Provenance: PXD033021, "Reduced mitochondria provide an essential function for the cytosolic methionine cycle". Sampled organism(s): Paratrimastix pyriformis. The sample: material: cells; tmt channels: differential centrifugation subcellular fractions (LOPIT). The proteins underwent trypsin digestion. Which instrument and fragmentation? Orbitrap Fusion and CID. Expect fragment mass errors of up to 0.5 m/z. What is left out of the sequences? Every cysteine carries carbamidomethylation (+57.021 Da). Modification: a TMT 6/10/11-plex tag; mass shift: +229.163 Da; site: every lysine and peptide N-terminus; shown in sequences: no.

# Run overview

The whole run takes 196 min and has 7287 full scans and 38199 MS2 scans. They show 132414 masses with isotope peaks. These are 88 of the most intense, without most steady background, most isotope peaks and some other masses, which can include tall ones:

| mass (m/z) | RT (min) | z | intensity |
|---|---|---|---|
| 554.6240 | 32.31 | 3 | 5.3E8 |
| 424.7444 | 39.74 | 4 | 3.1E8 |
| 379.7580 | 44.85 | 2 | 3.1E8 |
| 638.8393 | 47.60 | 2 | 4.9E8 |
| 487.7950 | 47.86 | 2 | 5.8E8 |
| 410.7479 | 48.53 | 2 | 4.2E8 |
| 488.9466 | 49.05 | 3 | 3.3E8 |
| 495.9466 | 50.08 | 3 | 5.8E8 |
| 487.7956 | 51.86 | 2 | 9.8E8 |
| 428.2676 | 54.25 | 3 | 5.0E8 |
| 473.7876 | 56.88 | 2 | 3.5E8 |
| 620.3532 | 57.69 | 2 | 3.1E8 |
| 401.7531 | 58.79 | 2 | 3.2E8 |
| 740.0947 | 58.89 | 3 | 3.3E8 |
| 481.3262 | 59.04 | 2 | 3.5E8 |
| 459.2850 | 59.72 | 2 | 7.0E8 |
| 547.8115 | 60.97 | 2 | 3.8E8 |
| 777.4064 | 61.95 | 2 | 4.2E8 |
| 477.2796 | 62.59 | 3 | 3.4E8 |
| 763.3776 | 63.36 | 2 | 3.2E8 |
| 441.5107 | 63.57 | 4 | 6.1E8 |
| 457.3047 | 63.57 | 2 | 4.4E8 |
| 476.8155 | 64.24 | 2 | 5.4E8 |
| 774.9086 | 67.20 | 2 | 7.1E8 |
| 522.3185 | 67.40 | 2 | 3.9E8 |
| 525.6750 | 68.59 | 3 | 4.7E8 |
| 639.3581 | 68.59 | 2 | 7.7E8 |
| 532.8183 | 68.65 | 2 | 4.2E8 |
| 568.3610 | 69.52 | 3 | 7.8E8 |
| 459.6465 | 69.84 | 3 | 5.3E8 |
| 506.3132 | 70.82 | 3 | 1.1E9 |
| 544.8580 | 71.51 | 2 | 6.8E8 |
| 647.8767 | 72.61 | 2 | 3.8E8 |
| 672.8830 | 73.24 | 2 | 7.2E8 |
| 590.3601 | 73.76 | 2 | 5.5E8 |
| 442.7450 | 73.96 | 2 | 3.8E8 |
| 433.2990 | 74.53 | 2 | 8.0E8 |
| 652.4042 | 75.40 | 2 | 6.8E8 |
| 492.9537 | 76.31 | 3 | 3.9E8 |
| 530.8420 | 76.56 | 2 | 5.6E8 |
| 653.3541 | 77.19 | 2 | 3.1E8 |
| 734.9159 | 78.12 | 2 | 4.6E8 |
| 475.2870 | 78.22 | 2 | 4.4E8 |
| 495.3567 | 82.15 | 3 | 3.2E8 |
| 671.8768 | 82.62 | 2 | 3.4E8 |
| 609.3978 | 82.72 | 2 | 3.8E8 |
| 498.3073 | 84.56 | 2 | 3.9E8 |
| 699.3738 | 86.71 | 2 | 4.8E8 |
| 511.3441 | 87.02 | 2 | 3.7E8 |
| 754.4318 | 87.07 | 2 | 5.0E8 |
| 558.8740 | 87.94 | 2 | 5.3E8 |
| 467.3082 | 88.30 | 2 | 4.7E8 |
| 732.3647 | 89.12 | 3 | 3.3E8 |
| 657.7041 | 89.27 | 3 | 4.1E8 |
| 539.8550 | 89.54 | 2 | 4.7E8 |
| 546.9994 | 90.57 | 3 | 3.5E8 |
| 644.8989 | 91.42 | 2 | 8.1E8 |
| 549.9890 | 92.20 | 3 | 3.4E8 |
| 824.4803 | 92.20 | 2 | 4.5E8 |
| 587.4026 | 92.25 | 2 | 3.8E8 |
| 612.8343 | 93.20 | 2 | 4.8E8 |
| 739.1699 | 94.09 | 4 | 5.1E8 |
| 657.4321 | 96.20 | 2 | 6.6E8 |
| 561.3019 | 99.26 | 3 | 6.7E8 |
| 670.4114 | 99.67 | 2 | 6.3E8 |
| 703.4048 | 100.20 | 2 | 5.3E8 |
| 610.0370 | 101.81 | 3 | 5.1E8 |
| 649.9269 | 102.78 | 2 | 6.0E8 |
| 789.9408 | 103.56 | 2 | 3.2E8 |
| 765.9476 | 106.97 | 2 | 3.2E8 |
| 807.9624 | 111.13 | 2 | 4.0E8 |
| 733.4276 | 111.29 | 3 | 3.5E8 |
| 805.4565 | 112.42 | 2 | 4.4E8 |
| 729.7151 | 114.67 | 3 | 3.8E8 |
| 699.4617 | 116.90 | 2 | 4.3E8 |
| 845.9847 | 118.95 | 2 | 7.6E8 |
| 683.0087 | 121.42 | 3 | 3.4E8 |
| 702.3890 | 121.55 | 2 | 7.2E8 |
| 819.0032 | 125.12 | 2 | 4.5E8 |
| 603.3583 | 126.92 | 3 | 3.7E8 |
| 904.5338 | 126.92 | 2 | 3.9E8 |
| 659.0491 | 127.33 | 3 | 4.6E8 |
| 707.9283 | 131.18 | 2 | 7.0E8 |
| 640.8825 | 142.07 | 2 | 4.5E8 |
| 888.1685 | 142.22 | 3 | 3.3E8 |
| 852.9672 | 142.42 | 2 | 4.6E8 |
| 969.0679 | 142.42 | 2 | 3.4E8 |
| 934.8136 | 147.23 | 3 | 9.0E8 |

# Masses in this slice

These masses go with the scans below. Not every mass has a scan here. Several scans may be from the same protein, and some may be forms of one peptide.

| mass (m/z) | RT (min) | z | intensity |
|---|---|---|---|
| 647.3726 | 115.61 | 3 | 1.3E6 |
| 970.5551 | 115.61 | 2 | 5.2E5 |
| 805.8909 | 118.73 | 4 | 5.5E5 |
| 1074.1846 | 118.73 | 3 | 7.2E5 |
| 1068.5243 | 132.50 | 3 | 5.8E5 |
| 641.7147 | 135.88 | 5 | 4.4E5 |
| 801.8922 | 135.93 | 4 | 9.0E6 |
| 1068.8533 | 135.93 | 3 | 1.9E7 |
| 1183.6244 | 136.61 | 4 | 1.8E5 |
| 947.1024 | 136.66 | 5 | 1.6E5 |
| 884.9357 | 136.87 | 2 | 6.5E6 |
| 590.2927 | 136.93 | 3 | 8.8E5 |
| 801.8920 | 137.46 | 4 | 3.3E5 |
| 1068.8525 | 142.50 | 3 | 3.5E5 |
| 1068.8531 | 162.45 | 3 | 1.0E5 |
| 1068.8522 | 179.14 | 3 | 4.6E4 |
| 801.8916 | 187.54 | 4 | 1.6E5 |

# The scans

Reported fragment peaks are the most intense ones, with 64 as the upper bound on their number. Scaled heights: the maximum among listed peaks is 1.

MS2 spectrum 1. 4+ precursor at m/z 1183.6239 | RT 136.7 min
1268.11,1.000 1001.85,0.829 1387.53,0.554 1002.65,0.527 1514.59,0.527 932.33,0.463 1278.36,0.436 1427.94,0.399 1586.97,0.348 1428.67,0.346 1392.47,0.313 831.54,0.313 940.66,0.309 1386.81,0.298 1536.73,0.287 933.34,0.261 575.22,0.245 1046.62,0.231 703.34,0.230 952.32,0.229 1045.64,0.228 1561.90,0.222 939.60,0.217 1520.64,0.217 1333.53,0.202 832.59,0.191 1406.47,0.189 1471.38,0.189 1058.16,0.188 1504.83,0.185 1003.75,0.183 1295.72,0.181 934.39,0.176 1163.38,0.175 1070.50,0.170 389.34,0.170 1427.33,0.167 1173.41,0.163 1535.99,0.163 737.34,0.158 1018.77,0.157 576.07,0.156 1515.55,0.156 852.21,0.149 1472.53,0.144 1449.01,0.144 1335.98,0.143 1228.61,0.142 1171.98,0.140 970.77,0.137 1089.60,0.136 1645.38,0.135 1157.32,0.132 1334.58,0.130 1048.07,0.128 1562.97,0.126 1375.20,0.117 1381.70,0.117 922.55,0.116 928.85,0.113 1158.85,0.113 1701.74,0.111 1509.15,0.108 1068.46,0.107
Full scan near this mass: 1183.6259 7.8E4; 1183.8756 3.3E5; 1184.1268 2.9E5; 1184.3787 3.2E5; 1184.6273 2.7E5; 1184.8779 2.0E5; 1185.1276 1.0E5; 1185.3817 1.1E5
Candidates:
#1 APILITTPM[Oxidation]VQSM[Oxidation]KPGSVIVDLASETGGNCQLTQQGETIR	high
From: NAD(P) transhydrogenase, mitochondrial (PAPYR_8461, B0F474)
Identified fragments:
1268.11,1.000 [?] 1001.85,0.829 [b14(2+)] 1387.53,0.554 [?] 1002.65,0.527 [?] 1514.59,0.527 [?] 932.33,0.463 [y8] 1278.36,0.436 [?] 1427.94,0.399 [?] 1586.97,0.348 [?] 1428.67,0.346 [?] 1392.47,0.313 [?] 831.54,0.313 [y7] 940.66,0.309 [?] 1386.81,0.298 [?] 1536.73,0.287 [?] 933.34,0.261 [y8 13C] 575.22,0.245 [y5] 1046.62,0.231 [?] 703.34,0.230 [y6] 952.32,0.229 [?] 1045.64,0.228 [y9] 1561.90,0.222 [y14] 939.60,0.217 [b7] 1520.64,0.217 [?] 1333.53,0.202 [y11] 832.59,0.191 [y7 13C] 1406.47,0.189 [?] 1471.38,0.189 [?] 1058.16,0.188 [?] 1504.83,0.185 [y13] 1003.75,0.183 [?] 1295.72,0.181 [?] 934.39,0.176 [?] 1163.38,0.175 [?] 1070.50,0.170 [?] 389.34,0.170 [y3] 1427.33,0.167 [b23(2+)] 1173.41,0.163 [y10] 1535.99,0.163 [?] 737.34,0.158 [b5] 1018.77,0.157 [?] 576.07,0.156 [?] 1515.55,0.156 [?] 852.21,0.149 [?] 1472.53,0.144 [?] 1449.01,0.144 [?] 1335.98,0.143 [?] 1228.61,0.142 [?] 1171.98,0.140 [b18(2+)] 970.77,0.137 [?] 1089.60,0.136 [y20(2+)] 1645.38,0.135 [?] 1157.32,0.132 [?] 1334.58,0.130 [y11 13C] 1048.07,0.128 [?] 1562.97,0.126 [y14 13C] 1375.20,0.117 [?] 1381.70,0.117 [?] 922.55,0.116 [?] 928.85,0.113 [?] 1158.85,0.113 [?] 1701.74,0.111 [?] 1509.15,0.108 [?] 1068.46,0.107 [?]

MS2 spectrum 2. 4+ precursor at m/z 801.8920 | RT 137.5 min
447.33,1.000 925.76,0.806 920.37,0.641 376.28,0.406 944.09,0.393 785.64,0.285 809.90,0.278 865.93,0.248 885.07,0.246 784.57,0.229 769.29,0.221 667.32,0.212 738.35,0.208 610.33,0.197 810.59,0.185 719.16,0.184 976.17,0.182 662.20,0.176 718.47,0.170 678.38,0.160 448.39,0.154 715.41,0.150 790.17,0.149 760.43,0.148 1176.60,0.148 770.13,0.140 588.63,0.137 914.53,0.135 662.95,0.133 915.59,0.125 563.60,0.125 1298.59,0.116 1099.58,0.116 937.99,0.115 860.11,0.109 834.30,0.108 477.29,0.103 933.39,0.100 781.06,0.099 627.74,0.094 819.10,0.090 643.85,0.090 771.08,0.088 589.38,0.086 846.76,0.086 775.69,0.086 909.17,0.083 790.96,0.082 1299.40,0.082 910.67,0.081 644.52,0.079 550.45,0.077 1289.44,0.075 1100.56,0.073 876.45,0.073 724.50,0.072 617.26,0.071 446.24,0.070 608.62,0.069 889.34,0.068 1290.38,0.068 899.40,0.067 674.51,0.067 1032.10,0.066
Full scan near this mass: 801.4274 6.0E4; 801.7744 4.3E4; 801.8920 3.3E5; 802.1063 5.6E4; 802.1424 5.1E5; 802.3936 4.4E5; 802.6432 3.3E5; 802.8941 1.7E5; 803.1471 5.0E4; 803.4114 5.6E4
Candidates:
#1 DQIESMGGEFLTVNVTEDGN[Deamidated]GGGGYAK	high
From: NAD(P) transhydrogenase, mitochondrial (PAPYR_8461, B0F474)
Identified fragments:
447.33,1.000 [y2] 925.76,0.806 [b15(2+)] 920.37,0.641 [?] 376.28,0.406 [y1] 944.09,0.393 [?] 785.64,0.285 [?] 809.90,0.278 [b13-18(2+)] 865.93,0.248 [?] 885.07,0.246 [y16(2+)] 784.57,0.229 [?] 769.29,0.221 [?] 667.32,0.212 [y4] 738.35,0.208 [?] 610.33,0.197 [y3] 810.59,0.185 [?] 719.16,0.184 [?] 976.17,0.182 [b16(2+)] 662.20,0.176 [?] 718.47,0.170 [?] 678.38,0.160 [y12(2+)] 448.39,0.154 [y2 13C] 715.41,0.150 [b4] 790.17,0.149 [?] 760.43,0.148 [?] 1176.60,0.148 [b9] 770.13,0.140 [?] 588.63,0.137 [?] 914.53,0.135 [?] 662.95,0.133 [?] 915.59,0.125 [?] 563.60,0.125 [?] 1298.59,0.116 [b24(2+)] 1099.58,0.116 [?] 937.99,0.115 [?] 860.11,0.109 [?] 834.30,0.108 [y15(2+)] 477.29,0.103 [y8(2+)] 933.39,0.100 [b6] 781.06,0.099 [?] 627.74,0.094 [?] 819.10,0.090 [b13(2+)] 643.85,0.090 [?] 771.08,0.088 [?] 589.38,0.086 [?] 846.76,0.086 [?] 775.69,0.086 [?] 909.17,0.083 [?] 790.96,0.082 [?] 1299.40,0.082 [?] 910.67,0.081 [?] 644.52,0.079 [?] 550.45,0.077 [?] 1289.44,0.075 [?] 1100.56,0.073 [?] 876.45,0.073 [?] 724.50,0.072 [y5] 617.26,0.071 [?] 446.24,0.070 [?] 608.62,0.069 [?] 889.34,0.068 [?] 1290.38,0.068 [?] 899.40,0.067 [?] 674.51,0.067 [?] 1032.10,0.066 [?]

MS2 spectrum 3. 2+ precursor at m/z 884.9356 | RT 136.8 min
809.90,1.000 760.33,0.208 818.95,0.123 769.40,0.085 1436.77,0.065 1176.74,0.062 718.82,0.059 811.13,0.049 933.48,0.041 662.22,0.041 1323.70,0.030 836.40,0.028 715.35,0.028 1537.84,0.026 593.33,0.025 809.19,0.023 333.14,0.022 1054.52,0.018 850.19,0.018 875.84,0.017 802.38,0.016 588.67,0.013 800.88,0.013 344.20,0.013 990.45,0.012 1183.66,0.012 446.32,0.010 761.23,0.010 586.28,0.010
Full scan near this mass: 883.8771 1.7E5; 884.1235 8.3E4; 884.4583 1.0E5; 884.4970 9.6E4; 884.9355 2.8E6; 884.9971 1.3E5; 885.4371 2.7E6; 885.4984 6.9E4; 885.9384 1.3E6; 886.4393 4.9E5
Relative to scan 2, the neutral mass is about 1435.68 Da lighter. Shared peaks include scan 2's b4, b6, b9 and b13(2+).
Candidates:
#1 DQIESMGGEFLTVN	very high
From: NAD(P) transhydrogenase, mitochondrial (PAPYR_8461, B0F474)
Identified fragments:
809.90,1.000 [?] 760.33,0.208 [?] 818.95,0.123 [b13(2+)] 769.40,0.085 [b12(2+)] 1436.77,0.065 [b11] 1176.74,0.062 [b9] 718.82,0.059 [?] 811.13,0.049 [?] 933.48,0.041 [b6] 662.22,0.041 [?] 1323.70,0.030 [b10] 836.40,0.028 [y8] 715.35,0.028 [b4] 1537.84,0.026 [b12] 593.33,0.025 [y5] 809.19,0.023 [?] 333.14,0.022 [y3] 1054.52,0.018 [y10] 850.19,0.018 [?] 875.84,0.017 [?] 802.38,0.016 [?] 588.67,0.013 [?] 800.88,0.013 [?] 344.20,0.013 [?] 990.45,0.012 [b7] 1183.66,0.012 [?] 446.32,0.010 [y4] 761.23,0.010 [?] 586.28,0.010 [?]

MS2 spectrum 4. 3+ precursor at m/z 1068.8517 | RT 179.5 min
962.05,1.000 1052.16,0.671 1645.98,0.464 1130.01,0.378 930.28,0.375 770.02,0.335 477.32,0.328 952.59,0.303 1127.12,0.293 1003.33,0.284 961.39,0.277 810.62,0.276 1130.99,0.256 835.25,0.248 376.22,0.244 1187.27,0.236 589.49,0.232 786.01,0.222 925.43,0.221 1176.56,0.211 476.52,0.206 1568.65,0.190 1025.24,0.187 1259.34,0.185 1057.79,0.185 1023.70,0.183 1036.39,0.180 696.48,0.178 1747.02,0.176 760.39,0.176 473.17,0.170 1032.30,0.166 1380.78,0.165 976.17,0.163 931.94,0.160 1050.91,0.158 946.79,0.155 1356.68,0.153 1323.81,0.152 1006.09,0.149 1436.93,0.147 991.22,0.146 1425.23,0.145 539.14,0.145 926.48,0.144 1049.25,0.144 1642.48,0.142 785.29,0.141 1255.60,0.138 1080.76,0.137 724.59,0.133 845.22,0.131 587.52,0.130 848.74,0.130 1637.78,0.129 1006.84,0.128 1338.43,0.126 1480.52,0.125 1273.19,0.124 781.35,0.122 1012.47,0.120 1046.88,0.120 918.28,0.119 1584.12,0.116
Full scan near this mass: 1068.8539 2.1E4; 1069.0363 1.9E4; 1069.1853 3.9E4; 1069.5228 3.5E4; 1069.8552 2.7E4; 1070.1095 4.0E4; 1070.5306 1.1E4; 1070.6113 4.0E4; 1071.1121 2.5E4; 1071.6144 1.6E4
Candidates:
#1 DQIESMGGEFLTVNVTEDGN[Deamidated]GGGGYAK	low
#2 DQIESMGGEFLTVN[Deamidated]VTEDGNGGGGYAK	very low
The fragments leave the site open.
From: NAD(P) transhydrogenase, mitochondrial (PAPYR_8461, B0F474), if the peptide is right
Identified fragments (top candidate):
962.05,1.000 [?] 1052.16,0.671 [?] 1645.98,0.464 [?] 1130.01,0.378 [?] 930.28,0.375 [?] 770.02,0.335 [?] 477.32,0.328 [y8(2+)] 952.59,0.303 [?] 1127.12,0.293 [?] 1003.33,0.284 [?] 961.39,0.277 [?] 810.62,0.276 [?] 1130.99,0.256 [?] 835.25,0.248 [?] 376.22,0.244 [y1] 1187.27,0.236 [?] 589.49,0.232 [?] 786.01,0.222 [?] 925.43,0.221 [b15(2+)] 1176.56,0.211 [b9] 476.52,0.206 [?] 1568.65,0.190 [y14] 1025.24,0.187 [?] 1259.34,0.185 [?] 1057.79,0.185 [?] 1023.70,0.183 [?] 1036.39,0.180 [?] 696.48,0.178 [?] 1747.02,0.176 [?] 760.39,0.176 [?] 473.17,0.170 [b2] 1032.30,0.166 [?] 1380.78,0.165 [?] 976.17,0.163 [b16(2+)] 931.94,0.160 [?] 1050.91,0.158 [?] 946.79,0.155 [?] 1356.68,0.153 [?] 1323.81,0.152 [?] 1006.09,0.149 [y18-18(2+)] 1436.93,0.147 [?] 991.22,0.146 [?] 1425.23,0.145 [?] 539.14,0.145 [?] 926.48,0.144 [?] 1049.25,0.144 [?] 1642.48,0.142 [?] 785.29,0.141 [y14(2+) or b5-17] 1255.60,0.138 [?] 1080.76,0.137 [?] 724.59,0.133 [y5] 845.22,0.131 [?] 587.52,0.130 [?] 848.74,0.130 [?] 1637.78,0.129 [?] 1006.84,0.128 [?] 1338.43,0.126 [?] 1480.52,0.125 [?] 1273.19,0.124 [?] 781.35,0.122 [y6] 1012.47,0.120 [?] 1046.88,0.120 [?] 918.28,0.119 [?] 1584.12,0.116 [?]

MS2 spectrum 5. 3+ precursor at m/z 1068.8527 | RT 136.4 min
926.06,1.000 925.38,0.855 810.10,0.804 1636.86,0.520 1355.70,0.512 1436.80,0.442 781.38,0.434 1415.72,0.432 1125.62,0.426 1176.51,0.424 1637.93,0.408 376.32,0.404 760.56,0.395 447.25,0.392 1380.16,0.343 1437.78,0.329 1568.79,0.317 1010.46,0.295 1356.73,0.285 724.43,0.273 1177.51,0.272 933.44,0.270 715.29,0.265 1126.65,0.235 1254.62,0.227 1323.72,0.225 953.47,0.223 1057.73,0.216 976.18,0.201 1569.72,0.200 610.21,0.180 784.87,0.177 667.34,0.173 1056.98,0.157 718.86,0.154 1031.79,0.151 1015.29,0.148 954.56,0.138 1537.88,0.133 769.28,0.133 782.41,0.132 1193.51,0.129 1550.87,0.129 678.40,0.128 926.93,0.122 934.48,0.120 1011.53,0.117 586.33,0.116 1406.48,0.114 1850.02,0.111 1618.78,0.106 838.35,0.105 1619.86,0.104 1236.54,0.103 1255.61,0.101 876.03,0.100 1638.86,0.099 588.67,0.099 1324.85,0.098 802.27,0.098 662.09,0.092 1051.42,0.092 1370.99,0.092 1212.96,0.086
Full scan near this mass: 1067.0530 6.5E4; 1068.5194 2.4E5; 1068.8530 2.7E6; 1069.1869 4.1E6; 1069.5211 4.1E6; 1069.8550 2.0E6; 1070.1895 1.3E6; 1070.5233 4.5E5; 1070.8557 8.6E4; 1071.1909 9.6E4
The same neutral mass as scan 2, at another charge. The peaks in common include that scan's b9, b15(2+), b16(2+), y1, y2, y4, y5 and y12(2+).
Candidates:
#1 DQIESMGGEFLTVNVTEDGN[Deamidated]GGGGYAK	very high
From: NAD(P) transhydrogenase, mitochondrial (PAPYR_8461, B0F474)
Identified fragments:
926.06,1.000 [?] 925.38,0.855 [b15(2+)] 810.10,0.804 [b13-18(2+)] 1636.86,0.520 [b13] 1355.70,0.512 [y12] 1436.80,0.442 [b11] 781.38,0.434 [y6] 1415.72,0.432 [?] 1125.62,0.426 [y10] 1176.51,0.424 [b9] 1637.93,0.408 [b13 13C] 376.32,0.404 [y1] 760.56,0.395 [?] 447.25,0.392 [y2] 1380.16,0.343 [?] 1437.78,0.329 [b11 13C] 1568.79,0.317 [y14] 1010.46,0.295 [y9] 1356.73,0.285 [y12 13C] 724.43,0.273 [y5] 1177.51,0.272 [b9 13C] 933.44,0.270 [b6] 715.29,0.265 [b4] 1126.65,0.235 [?] 1254.62,0.227 [y11] 1323.72,0.225 [b10] 953.47,0.223 [y8] 1057.73,0.216 [?] 976.18,0.201 [b16(2+)] 1569.72,0.200 [y14 13C] 610.21,0.180 [?] 784.87,0.177 [y14(2+)] 667.34,0.173 [y4] 1056.98,0.157 [?] 718.86,0.154 [y13-18(2+) or b11(2+)] 1031.79,0.151 [b17-18(2+)] 1015.29,0.148 [y18(2+)] 954.56,0.138 [y8 13C] 1537.88,0.133 [b12] 769.28,0.133 [?] 782.41,0.132 [y6 13C] 1193.51,0.129 [?] 1550.87,0.129 [?] 678.40,0.128 [y12(2+)] 926.93,0.122 [?] 934.48,0.120 [b6 13C] 1011.53,0.117 [y9 13C] 586.33,0.116 [b3] 1406.48,0.114 [?] 1850.02,0.111 [b15] 1618.78,0.106 [b13-18] 838.35,0.105 [y7] 1619.86,0.104 [b13-18 13C] 1236.54,0.103 [y11-18 or y23-18(2+)] 1255.61,0.101 [y11 13C] 876.03,0.100 [b14(2+) or y16-18(2+)] 1638.86,0.099 [?] 588.67,0.099 [?] 1324.85,0.098 [b10 13C] 802.27,0.098 [?] 662.09,0.092 [?] 1051.42,0.092 [?] 1370.99,0.092 [?] 1212.96,0.086 [b21(2+)]

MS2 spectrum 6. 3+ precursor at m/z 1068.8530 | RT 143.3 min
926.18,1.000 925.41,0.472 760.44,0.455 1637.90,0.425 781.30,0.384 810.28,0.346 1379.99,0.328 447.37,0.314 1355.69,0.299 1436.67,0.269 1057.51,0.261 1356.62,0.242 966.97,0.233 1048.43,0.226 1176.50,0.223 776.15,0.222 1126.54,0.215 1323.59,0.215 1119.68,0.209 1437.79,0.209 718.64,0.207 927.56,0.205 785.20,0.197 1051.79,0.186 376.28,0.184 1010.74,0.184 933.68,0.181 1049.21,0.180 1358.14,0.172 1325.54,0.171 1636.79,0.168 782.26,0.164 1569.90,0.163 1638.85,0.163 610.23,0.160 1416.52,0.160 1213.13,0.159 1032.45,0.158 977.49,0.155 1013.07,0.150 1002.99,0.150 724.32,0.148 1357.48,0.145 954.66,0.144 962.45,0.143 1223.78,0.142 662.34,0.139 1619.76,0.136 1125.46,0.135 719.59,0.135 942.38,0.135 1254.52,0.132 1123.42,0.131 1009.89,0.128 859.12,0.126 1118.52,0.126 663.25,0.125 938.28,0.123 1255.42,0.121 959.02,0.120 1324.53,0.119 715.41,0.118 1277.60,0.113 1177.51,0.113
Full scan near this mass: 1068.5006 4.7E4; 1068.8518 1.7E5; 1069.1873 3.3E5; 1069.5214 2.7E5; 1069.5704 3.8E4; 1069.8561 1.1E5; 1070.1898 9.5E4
Same precursor as scan 5, but 7 min later. Shared peaks include scan 5's y1, y2, y5, y6, y10, y11, y12 and y14(2+).
Candidates:
#1 DQIESMGGEFLTVNVTEDGN[Deamidated]GGGGYAK	very high
From: NAD(P) transhydrogenase, mitochondrial (PAPYR_8461, B0F474)
Identified fragments:
926.18,1.000 [?] 925.41,0.472 [b15(2+)] 760.44,0.455 [?] 1637.90,0.425 [?] 781.30,0.384 [y6] 810.28,0.346 [b13-18(2+)] 1379.99,0.328 [b25(2+)] 447.37,0.314 [y2] 1355.69,0.299 [y12] 1436.67,0.269 [b11] 1057.51,0.261 [?] 1356.62,0.242 [y12 13C] 966.97,0.233 [b16-18(2+)] 1048.43,0.226 [?] 1176.50,0.223 [b9] 776.15,0.222 [?] 1126.54,0.215 [b19(2+)] 1323.59,0.215 [b10] 1119.68,0.209 [?] 1437.79,0.209 [b11 13C] 718.64,0.207 [?] 927.56,0.205 [?] 785.20,0.197 [y14(2+)] 1051.79,0.186 [?] 376.28,0.184 [y1] 1010.74,0.184 [?] 933.68,0.181 [?] 1049.21,0.180 [?] 1358.14,0.172 [?] 1325.54,0.171 [?] 1636.79,0.168 [b13] 782.26,0.164 [y6 13C] 1569.90,0.163 [?] 1638.85,0.163 [?] 610.23,0.160 [y3] 1416.52,0.160 [?] 1213.13,0.159 [?] 1032.45,0.158 [?] 977.49,0.155 [?] 1013.07,0.150 [?] 1002.99,0.150 [?] 724.32,0.148 [y5] 1357.48,0.145 [?] 954.66,0.144 [?] 962.45,0.143 [a7] 1223.78,0.142 [?] 662.34,0.139 [?] 1619.76,0.136 [?] 1125.46,0.135 [y10] 719.59,0.135 [?] 942.38,0.135 [?] 1254.52,0.132 [y11] 1123.42,0.131 [?] 1009.89,0.128 [?] 859.12,0.126 [?] 1118.52,0.126 [?] 663.25,0.125 [?] 938.28,0.123 [?] 1255.42,0.121 [y11 13C] 959.02,0.120 [?] 1324.53,0.119 [b10 13C] 715.41,0.118 [b4] 1277.60,0.113 [?] 1177.51,0.113 [b9 13C]

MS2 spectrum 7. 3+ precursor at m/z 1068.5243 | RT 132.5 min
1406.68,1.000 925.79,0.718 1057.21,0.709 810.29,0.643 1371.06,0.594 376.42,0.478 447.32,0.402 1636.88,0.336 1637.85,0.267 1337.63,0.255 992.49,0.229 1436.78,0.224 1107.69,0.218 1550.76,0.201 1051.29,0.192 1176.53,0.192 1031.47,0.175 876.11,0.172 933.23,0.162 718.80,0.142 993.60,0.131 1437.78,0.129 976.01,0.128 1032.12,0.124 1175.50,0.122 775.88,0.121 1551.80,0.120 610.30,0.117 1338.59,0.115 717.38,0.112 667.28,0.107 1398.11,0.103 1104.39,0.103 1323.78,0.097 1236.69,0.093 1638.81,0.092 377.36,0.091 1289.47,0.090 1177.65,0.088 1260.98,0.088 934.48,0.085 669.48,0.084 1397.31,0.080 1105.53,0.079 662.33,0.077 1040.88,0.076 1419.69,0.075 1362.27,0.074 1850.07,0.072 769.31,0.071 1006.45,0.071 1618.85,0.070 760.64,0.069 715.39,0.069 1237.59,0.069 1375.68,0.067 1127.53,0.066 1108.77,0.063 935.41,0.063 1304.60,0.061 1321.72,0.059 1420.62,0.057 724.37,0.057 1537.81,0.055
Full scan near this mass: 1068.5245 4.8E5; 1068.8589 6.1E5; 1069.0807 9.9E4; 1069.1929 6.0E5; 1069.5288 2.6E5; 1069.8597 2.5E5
Relative to scan 5, the neutral mass is about 0.99 Da lighter. Shared peaks include scan 5's b13, b15, b15(2+), b16(2+), y1, y2, y4 and y5.
Candidates:
#1 DQIESMGGEFLTVNVTEDGNGGGGYAK	very high
From: NAD(P) transhydrogenase, mitochondrial (PAPYR_8461, B0F474)
Identified fragments:
1406.68,1.000 [?] 925.79,0.718 [b15(2+)] 1057.21,0.709 [?] 810.29,0.643 [b13-18(2+)] 1371.06,0.594 [?] 376.42,0.478 [y1] 447.32,0.402 [y2] 1636.88,0.336 [b13] 1637.85,0.267 [b13 13C] 1337.63,0.255 [y12-17] 992.49,0.229 [y9-17] 1436.78,0.224 [b11] 1107.69,0.218 [y20(2+)] 1550.76,0.201 [y14-17] 1051.29,0.192 [?] 1176.53,0.192 [b9] 1031.47,0.175 [b17-18(2+)] 876.11,0.172 [b14(2+)] 933.23,0.162 [?] 718.80,0.142 [?] 993.60,0.131 [y9-17 13C] 1437.78,0.129 [b11 13C] 976.01,0.128 [b16(2+)] 1032.12,0.124 [?] 1175.50,0.122 [?] 775.88,0.121 [?] 1551.80,0.120 [y14-17 13C] 610.30,0.117 [y3] 1338.59,0.115 [y12-17 13C] 717.38,0.112 [?] 667.28,0.107 [y4] 1398.11,0.103 [?] 1104.39,0.103 [?] 1323.78,0.097 [b10] 1236.69,0.093 [?] 1638.81,0.092 [?] 377.36,0.091 [y1 13C] 1289.47,0.090 [?] 1177.65,0.088 [b9 13C] 1260.98,0.088 [?] 934.48,0.085 [y8-18] 669.48,0.084 [?] 1397.31,0.080 [?] 1105.53,0.079 [?] 662.33,0.077 [b10(2+)] 1040.88,0.076 [b17(2+)] 1419.69,0.075 [b11-17] 1362.27,0.074 [?] 1850.07,0.072 [b15] 769.31,0.071 [?] 1006.45,0.071 [?] 1618.85,0.070 [b13-18] 760.64,0.069 [?] 715.39,0.069 [b4] 1237.59,0.069 [?] 1375.68,0.067 [?] 1127.53,0.066 [?] 1108.77,0.063 [?] 935.41,0.063 [y8-18 13C] 1304.60,0.061 [?] 1321.72,0.059 [?] 1420.62,0.057 [b11-17 13C] 724.37,0.057 [y5] 1537.81,0.055 [b12]

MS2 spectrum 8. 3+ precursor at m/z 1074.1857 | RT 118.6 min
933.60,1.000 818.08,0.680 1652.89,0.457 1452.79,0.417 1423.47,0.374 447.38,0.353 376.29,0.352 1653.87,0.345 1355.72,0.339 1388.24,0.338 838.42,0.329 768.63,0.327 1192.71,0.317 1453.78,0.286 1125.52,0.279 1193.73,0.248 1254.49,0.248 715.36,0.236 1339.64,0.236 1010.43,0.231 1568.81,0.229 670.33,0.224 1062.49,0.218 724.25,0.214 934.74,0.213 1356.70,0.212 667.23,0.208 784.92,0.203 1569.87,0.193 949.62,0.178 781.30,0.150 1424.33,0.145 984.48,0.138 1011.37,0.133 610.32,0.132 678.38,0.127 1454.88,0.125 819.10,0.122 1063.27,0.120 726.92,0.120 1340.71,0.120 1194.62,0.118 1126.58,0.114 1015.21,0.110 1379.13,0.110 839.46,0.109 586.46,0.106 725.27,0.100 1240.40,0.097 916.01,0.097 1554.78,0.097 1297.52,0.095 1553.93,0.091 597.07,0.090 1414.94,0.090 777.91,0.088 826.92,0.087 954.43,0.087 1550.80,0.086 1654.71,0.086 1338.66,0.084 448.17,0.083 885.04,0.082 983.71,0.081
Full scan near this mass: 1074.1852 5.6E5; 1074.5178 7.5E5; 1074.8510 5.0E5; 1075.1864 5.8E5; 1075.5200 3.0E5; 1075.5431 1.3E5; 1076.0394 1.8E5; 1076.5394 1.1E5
Compared with scan 2, this peptide measures about 16.00 Da heavier. Shared peaks include that scan's b4, y1, y2, y3, y4, y5, y12(2+) and y16(2+). Shifted by that mass, divided by the ion's charge: scan 2's b6 to 949.62, b13(2+) to 826.92, b15(2+) to 933.60, b16(2+) to 984.48.
Candidates:
#1 DQIESM[Oxidation]GGEFLTVNVTEDGN[Deamidated]GGGGYAK	high
From: NAD(P) transhydrogenase, mitochondrial (PAPYR_8461, B0F474)
Identified fragments:
933.60,1.000 [b15(2+)] 818.08,0.680 [b13-18(2+)] 1652.89,0.457 [b13] 1452.79,0.417 [b11] 1423.47,0.374 [b26(2+)] 447.38,0.353 [y2] 376.29,0.352 [y1] 1653.87,0.345 [b13 13C] 1355.72,0.339 [y12] 1388.24,0.338 [?] 838.42,0.329 [y7] 768.63,0.327 [?] 1192.71,0.317 [?] 1453.78,0.286 [b11 13C] 1125.52,0.279 [y10] 1193.73,0.248 [?] 1254.49,0.248 [y11] 715.36,0.236 [b4] 1339.64,0.236 [b10] 1010.43,0.231 [y9] 1568.81,0.229 [y14] 670.33,0.224 [?] 1062.49,0.218 [?] 724.25,0.214 [y5] 934.74,0.213 [?] 1356.70,0.212 [y12 13C] 667.23,0.208 [y4] 784.92,0.203 [y14(2+)] 1569.87,0.193 [y14 13C] 949.62,0.178 [b6] 781.30,0.150 [y6] 1424.33,0.145 [?] 984.48,0.138 [b16(2+)] 1011.37,0.133 [y9 13C] 610.32,0.132 [y3] 678.38,0.127 [y12(2+)] 1454.88,0.125 [?] 819.10,0.122 [?] 1063.27,0.120 [?] 726.92,0.120 [?] 1340.71,0.120 [b10 13C] 1194.62,0.118 [?] 1126.58,0.114 [y10 13C] 1015.21,0.110 [y18(2+)] 1379.13,0.110 [?] 839.46,0.109 [y7 13C] 586.46,0.106 [b3] 725.27,0.100 [y5 13C] 1240.40,0.097 [?] 916.01,0.097 [?] 1554.78,0.097 [b12 13C] 1297.52,0.095 [?] 1553.93,0.091 [b12] 597.07,0.090 [?] 1414.94,0.090 [?] 777.91,0.088 [?] 826.92,0.087 [b13(2+)] 954.43,0.087 [?] 1550.80,0.086 [?] 1654.71,0.086 [?] 1338.66,0.084 [y12-17] 448.17,0.083 [?] 885.04,0.082 [y16(2+)] 983.71,0.081 [?]

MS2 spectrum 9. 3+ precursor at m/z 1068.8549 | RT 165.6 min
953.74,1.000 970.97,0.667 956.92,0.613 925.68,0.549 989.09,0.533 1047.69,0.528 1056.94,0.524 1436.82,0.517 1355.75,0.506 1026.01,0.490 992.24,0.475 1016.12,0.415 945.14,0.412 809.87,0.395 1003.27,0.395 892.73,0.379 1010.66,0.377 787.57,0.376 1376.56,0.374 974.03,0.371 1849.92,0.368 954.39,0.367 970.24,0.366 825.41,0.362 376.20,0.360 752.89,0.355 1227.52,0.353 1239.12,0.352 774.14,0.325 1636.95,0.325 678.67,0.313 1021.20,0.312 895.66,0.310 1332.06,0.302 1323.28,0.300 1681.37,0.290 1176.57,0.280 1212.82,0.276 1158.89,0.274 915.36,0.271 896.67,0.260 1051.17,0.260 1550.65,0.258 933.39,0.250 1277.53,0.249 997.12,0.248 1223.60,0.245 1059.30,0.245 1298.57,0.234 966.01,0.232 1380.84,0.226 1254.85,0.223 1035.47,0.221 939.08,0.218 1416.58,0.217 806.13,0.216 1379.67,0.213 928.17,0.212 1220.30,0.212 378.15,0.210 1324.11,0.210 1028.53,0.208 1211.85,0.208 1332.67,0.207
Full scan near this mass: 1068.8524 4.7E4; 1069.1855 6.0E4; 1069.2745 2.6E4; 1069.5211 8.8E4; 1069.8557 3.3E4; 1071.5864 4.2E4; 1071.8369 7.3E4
The same neutral mass as scan 2, at another charge, but 28 min later. Recurring here: scan 2's b9, b15(2+), b24(2+), y1 and y12(2+).
Candidates:
#1 DQIESMGGEFLTVNVTEDGN[Deamidated]GGGGYAK	high
From: NAD(P) transhydrogenase, mitochondrial (PAPYR_8461, B0F474)
Identified fragments:
953.74,1.000 [y8] 970.97,0.667 [?] 956.92,0.613 [?] 925.68,0.549 [b15(2+)] 989.09,0.533 [?] 1047.69,0.528 [b8] 1056.94,0.524 [?] 1436.82,0.517 [b11] 1355.75,0.506 [y12] 1026.01,0.490 [?] 992.24,0.475 [?] 1016.12,0.415 [?] 945.14,0.412 [?] 809.87,0.395 [?] 1003.27,0.395 [?] 892.73,0.379 [?] 1010.66,0.377 [y9] 787.57,0.376 [?] 1376.56,0.374 [?] 974.03,0.371 [?] 1849.92,0.368 [b15] 954.39,0.367 [?] 970.24,0.366 [?] 825.41,0.362 [?] 376.20,0.360 [y1] 752.89,0.355 [?] 1227.52,0.353 [?] 1239.12,0.352 [?] 774.14,0.325 [?] 1636.95,0.325 [b13] 678.67,0.313 [y12(2+)] 1021.20,0.312 [?] 895.66,0.310 [?] 1332.06,0.302 [?] 1323.28,0.300 [?] 1681.37,0.290 [?] 1176.57,0.280 [b9] 1212.82,0.276 [b21(2+)] 1158.89,0.274 [?] 915.36,0.271 [?] 896.67,0.260 [?] 1051.17,0.260 [?] 1550.65,0.258 [?] 933.39,0.250 [b6 or y17-17(2+)] 1277.53,0.249 [?] 997.12,0.248 [?] 1223.60,0.245 [?] 1059.30,0.245 [?] 1298.57,0.234 [b24(2+)] 966.01,0.232 [?] 1380.84,0.226 [?] 1254.85,0.223 [y11] 1035.47,0.221 [?] 939.08,0.218 [?] 1416.58,0.217 [?] 806.13,0.216 [?] 1379.67,0.213 [b25(2+)] 928.17,0.212 [?] 1220.30,0.212 [?] 378.15,0.210 [?] 1324.11,0.210 [?] 1028.53,0.208 [?] 1211.85,0.208 [?] 1332.67,0.207 [?]

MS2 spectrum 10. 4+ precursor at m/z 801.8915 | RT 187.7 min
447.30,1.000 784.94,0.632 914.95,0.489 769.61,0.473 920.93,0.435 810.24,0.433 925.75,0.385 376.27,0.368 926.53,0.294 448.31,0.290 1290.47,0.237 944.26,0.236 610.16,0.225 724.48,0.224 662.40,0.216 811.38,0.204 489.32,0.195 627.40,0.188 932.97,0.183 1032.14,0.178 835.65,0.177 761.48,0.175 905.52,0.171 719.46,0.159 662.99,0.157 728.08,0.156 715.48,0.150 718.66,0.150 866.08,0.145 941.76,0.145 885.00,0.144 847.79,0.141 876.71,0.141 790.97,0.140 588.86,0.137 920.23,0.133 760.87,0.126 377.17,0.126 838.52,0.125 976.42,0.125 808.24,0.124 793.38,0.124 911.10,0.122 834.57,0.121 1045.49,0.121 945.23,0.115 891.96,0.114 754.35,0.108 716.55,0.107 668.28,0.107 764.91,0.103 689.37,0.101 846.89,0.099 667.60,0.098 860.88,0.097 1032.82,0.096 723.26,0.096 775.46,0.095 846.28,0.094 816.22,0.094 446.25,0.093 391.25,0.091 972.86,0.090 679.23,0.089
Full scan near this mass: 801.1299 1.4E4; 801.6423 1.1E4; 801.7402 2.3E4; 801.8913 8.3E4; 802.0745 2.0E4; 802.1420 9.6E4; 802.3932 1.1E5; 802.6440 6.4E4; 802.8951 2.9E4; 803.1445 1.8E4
Candidates:
#1 DQIESMGGEFLTVN[Deamidated]VTEDGNGGGGYAK	low
#2 DQIESMGGEFLTVNVTEDGN[Deamidated]GGGGYAK	low
The fragments leave the site open.
From: NAD(P) transhydrogenase, mitochondrial (PAPYR_8461, B0F474)
Identified fragments (top candidate):
447.30,1.000 [y2] 784.94,0.632 [y14(2+)] 914.95,0.489 [?] 769.61,0.473 [b12(2+)] 920.93,0.435 [?] 810.24,0.433 [b13-18(2+)] 925.75,0.385 [b15(2+)] 376.27,0.368 [y1] 926.53,0.294 [?] 448.31,0.290 [y2 13C] 1290.47,0.237 [?] 944.26,0.236 [?] 610.16,0.225 [?] 724.48,0.224 [y5] 662.40,0.216 [?] 811.38,0.204 [?] 489.32,0.195 [?] 627.40,0.188 [y11(2+)] 932.97,0.183 [?] 1032.14,0.178 [b17-18(2+)] 835.65,0.177 [?] 761.48,0.175 [?] 905.52,0.171 [?] 719.46,0.159 [?] 662.99,0.157 [?] 728.08,0.156 [?] 715.48,0.150 [b4] 718.66,0.150 [?] 866.08,0.145 [?] 941.76,0.145 [y17(2+)] 885.00,0.144 [y16(2+)] 847.79,0.141 [?] 876.71,0.141 [?] 790.97,0.140 [?] 588.86,0.137 [?] 920.23,0.133 [?] 760.87,0.126 [?] 377.17,0.126 [y1 13C] 838.52,0.125 [y7] 976.42,0.125 [b16(2+)] 808.24,0.124 [?] 793.38,0.124 [?] 911.10,0.122 [?] 834.57,0.121 [y15(2+)] 1045.49,0.121 [?] 945.23,0.115 [?] 891.96,0.114 [?] 754.35,0.108 [?] 716.55,0.107 [?] 668.28,0.107 [?] 764.91,0.103 [?] 689.37,0.101 [?] 846.89,0.099 [?] 667.60,0.098 [?] 860.88,0.097 [?] 1032.82,0.096 [?] 723.26,0.096 [?] 775.46,0.095 [?] 846.28,0.094 [?] 816.22,0.094 [?] 446.25,0.093 [?] 391.25,0.091 [y6(2+)] 972.86,0.090 [?] 679.23,0.089 [?]

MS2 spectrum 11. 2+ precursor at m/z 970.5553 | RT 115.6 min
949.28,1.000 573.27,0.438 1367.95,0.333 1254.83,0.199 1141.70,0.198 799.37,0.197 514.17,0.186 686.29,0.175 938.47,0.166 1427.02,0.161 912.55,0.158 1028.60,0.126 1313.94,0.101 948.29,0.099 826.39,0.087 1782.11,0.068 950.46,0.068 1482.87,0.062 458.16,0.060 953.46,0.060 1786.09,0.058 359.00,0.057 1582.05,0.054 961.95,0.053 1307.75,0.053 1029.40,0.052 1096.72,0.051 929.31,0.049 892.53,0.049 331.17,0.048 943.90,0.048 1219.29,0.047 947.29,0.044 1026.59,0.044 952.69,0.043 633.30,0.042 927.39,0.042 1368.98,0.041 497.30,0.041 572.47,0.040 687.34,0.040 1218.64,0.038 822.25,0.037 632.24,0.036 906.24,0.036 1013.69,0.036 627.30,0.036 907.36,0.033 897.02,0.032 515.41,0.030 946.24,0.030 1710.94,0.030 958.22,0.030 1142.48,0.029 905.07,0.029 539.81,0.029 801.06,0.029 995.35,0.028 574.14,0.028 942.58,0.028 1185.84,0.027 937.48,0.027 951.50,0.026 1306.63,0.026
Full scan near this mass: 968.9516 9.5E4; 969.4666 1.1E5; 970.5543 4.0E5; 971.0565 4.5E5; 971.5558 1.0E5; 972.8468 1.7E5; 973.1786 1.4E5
Candidates:
#1 EVDIIITTAQIPNQR	very high
From: NAD(P) transhydrogenase, mitochondrial (PAPYR_8461, B0F474)
Identified fragments:
949.28,1.000 [?] 573.27,0.438 [b3] 1367.95,0.333 [y12] 1254.83,0.199 [y11] 1141.70,0.198 [y10] 799.37,0.197 [b5] 514.17,0.186 [y4] 686.29,0.175 [b4] 938.47,0.166 [?] 1427.02,0.161 [b11] 912.55,0.158 [b6] 1028.60,0.126 [y9] 1313.94,0.101 [b10] 948.29,0.099 [?] 826.39,0.087 [y7] 1782.11,0.068 [?] 950.46,0.068 [?] 1482.87,0.062 [y13] 458.16,0.060 [b2] 953.46,0.060 [?] 1786.09,0.058 [?] 359.00,0.057 [?] 1582.05,0.054 [y14] 961.95,0.053 [?] 1307.75,0.053 [?] 1029.40,0.052 [y9 13C] 1096.72,0.051 [b8-18] 929.31,0.049 [?] 892.53,0.049 [?] 331.17,0.048 [a1] 943.90,0.048 [?] 1219.29,0.047 [?] 947.29,0.044 [?] 1026.59,0.044 [?] 952.69,0.043 [?] 633.30,0.042 [?] 927.39,0.042 [y8] 1368.98,0.041 [y12 13C] 497.30,0.041 [y4-17] 572.47,0.040 [?] 687.34,0.040 [b4 13C] 1218.64,0.038 [?] 822.25,0.037 [?] 632.24,0.036 [?] 906.24,0.036 [?] 1013.69,0.036 [b7] 627.30,0.036 [y5] 907.36,0.033 [?] 897.02,0.032 [?] 515.41,0.030 [?] 946.24,0.030 [?] 1710.94,0.030 [?] 958.22,0.030 [?] 1142.48,0.029 [?] 905.07,0.029 [?] 539.81,0.029 [?] 801.06,0.029 [?] 995.35,0.028 [?] 574.14,0.028 [b3 13C] 942.58,0.028 [?] 1185.84,0.027 [b9] 937.48,0.027 [?] 951.50,0.026 [?] 1306.63,0.026 [?]

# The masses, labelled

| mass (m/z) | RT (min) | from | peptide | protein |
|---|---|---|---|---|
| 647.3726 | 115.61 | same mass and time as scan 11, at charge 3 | EVDIIITTAQIPNQR | NAD(P) transhydrogenase, mitochondrial (B0F474) |
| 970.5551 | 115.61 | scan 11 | EVDIIITTAQIPNQR | NAD(P) transhydrogenase, mitochondrial (B0F474) |
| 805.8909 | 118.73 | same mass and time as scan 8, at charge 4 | DQIESM[Oxidation]GGEFLTVNVTEDGN[Deamidated]GGGGYAK | NAD(P) transhydrogenase, mitochondrial (B0F474) |
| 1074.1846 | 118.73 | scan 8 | DQIESM[Oxidation]GGEFLTVNVTEDGN[Deamidated]GGGGYAK | NAD(P) transhydrogenase, mitochondrial (B0F474) |
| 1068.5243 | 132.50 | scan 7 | DQIESMGGEFLTVNVTEDGNGGGGYAK | NAD(P) transhydrogenase, mitochondrial (B0F474) |
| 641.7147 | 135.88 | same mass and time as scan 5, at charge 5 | DQIESMGGEFLTVNVTEDGN[Deamidated]GGGGYAK | NAD(P) transhydrogenase, mitochondrial (B0F474) |
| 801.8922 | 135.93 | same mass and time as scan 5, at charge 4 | DQIESMGGEFLTVNVTEDGN[Deamidated]GGGGYAK | NAD(P) transhydrogenase, mitochondrial (B0F474) |
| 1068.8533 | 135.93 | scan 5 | DQIESMGGEFLTVNVTEDGN[Deamidated]GGGGYAK | NAD(P) transhydrogenase, mitochondrial (B0F474) |
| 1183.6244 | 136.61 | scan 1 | APILITTPM[Oxidation]VQSM[Oxidation]KPGSVIVDLASETGGNCQLTQQGETIR | NAD(P) transhydrogenase, mitochondrial (B0F474) |
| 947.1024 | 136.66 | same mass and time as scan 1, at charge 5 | APILITTPM[Oxidation]VQSM[Oxidation]KPGSVIVDLASETGGNCQLTQQGETIR | NAD(P) transhydrogenase, mitochondrial (B0F474) |
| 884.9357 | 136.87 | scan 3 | DQIESMGGEFLTVN | NAD(P) transhydrogenase, mitochondrial (B0F474) |
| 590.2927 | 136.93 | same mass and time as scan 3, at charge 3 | DQIESMGGEFLTVN | NAD(P) transhydrogenase, mitochondrial (B0F474) |
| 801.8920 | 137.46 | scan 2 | DQIESMGGEFLTVNVTEDGN[Deamidated]GGGGYAK | NAD(P) transhydrogenase, mitochondrial (B0F474) |
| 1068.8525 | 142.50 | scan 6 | DQIESMGGEFLTVNVTEDGN[Deamidated]GGGGYAK | NAD(P) transhydrogenase, mitochondrial (B0F474) |
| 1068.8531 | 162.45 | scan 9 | DQIESMGGEFLTVNVTEDGN[Deamidated]GGGGYAK | NAD(P) transhydrogenase, mitochondrial (B0F474) |
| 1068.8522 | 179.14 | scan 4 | DQIESMGGEFLTVNVTEDGN[Deamidated]GGGGYAK (only a guess) | NAD(P) transhydrogenase, mitochondrial (B0F474), if the peptide is right |
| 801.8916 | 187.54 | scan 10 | DQIESMGGEFLTVN[Deamidated]VTEDGNGGGGYAK (site uncertain) | NAD(P) transhydrogenase, mitochondrial (B0F474) |

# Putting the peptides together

- Scans 1, 2, 3, 5, 6, 7, 8, 9, 10 and 11: 4 peptides of NAD(P) transhydrogenase, mitochondrial (PAPYR_8461, B0F474). These scans cover residues 743-769 and 789-843 of its 1151 residues. Scan 4 may belong here too.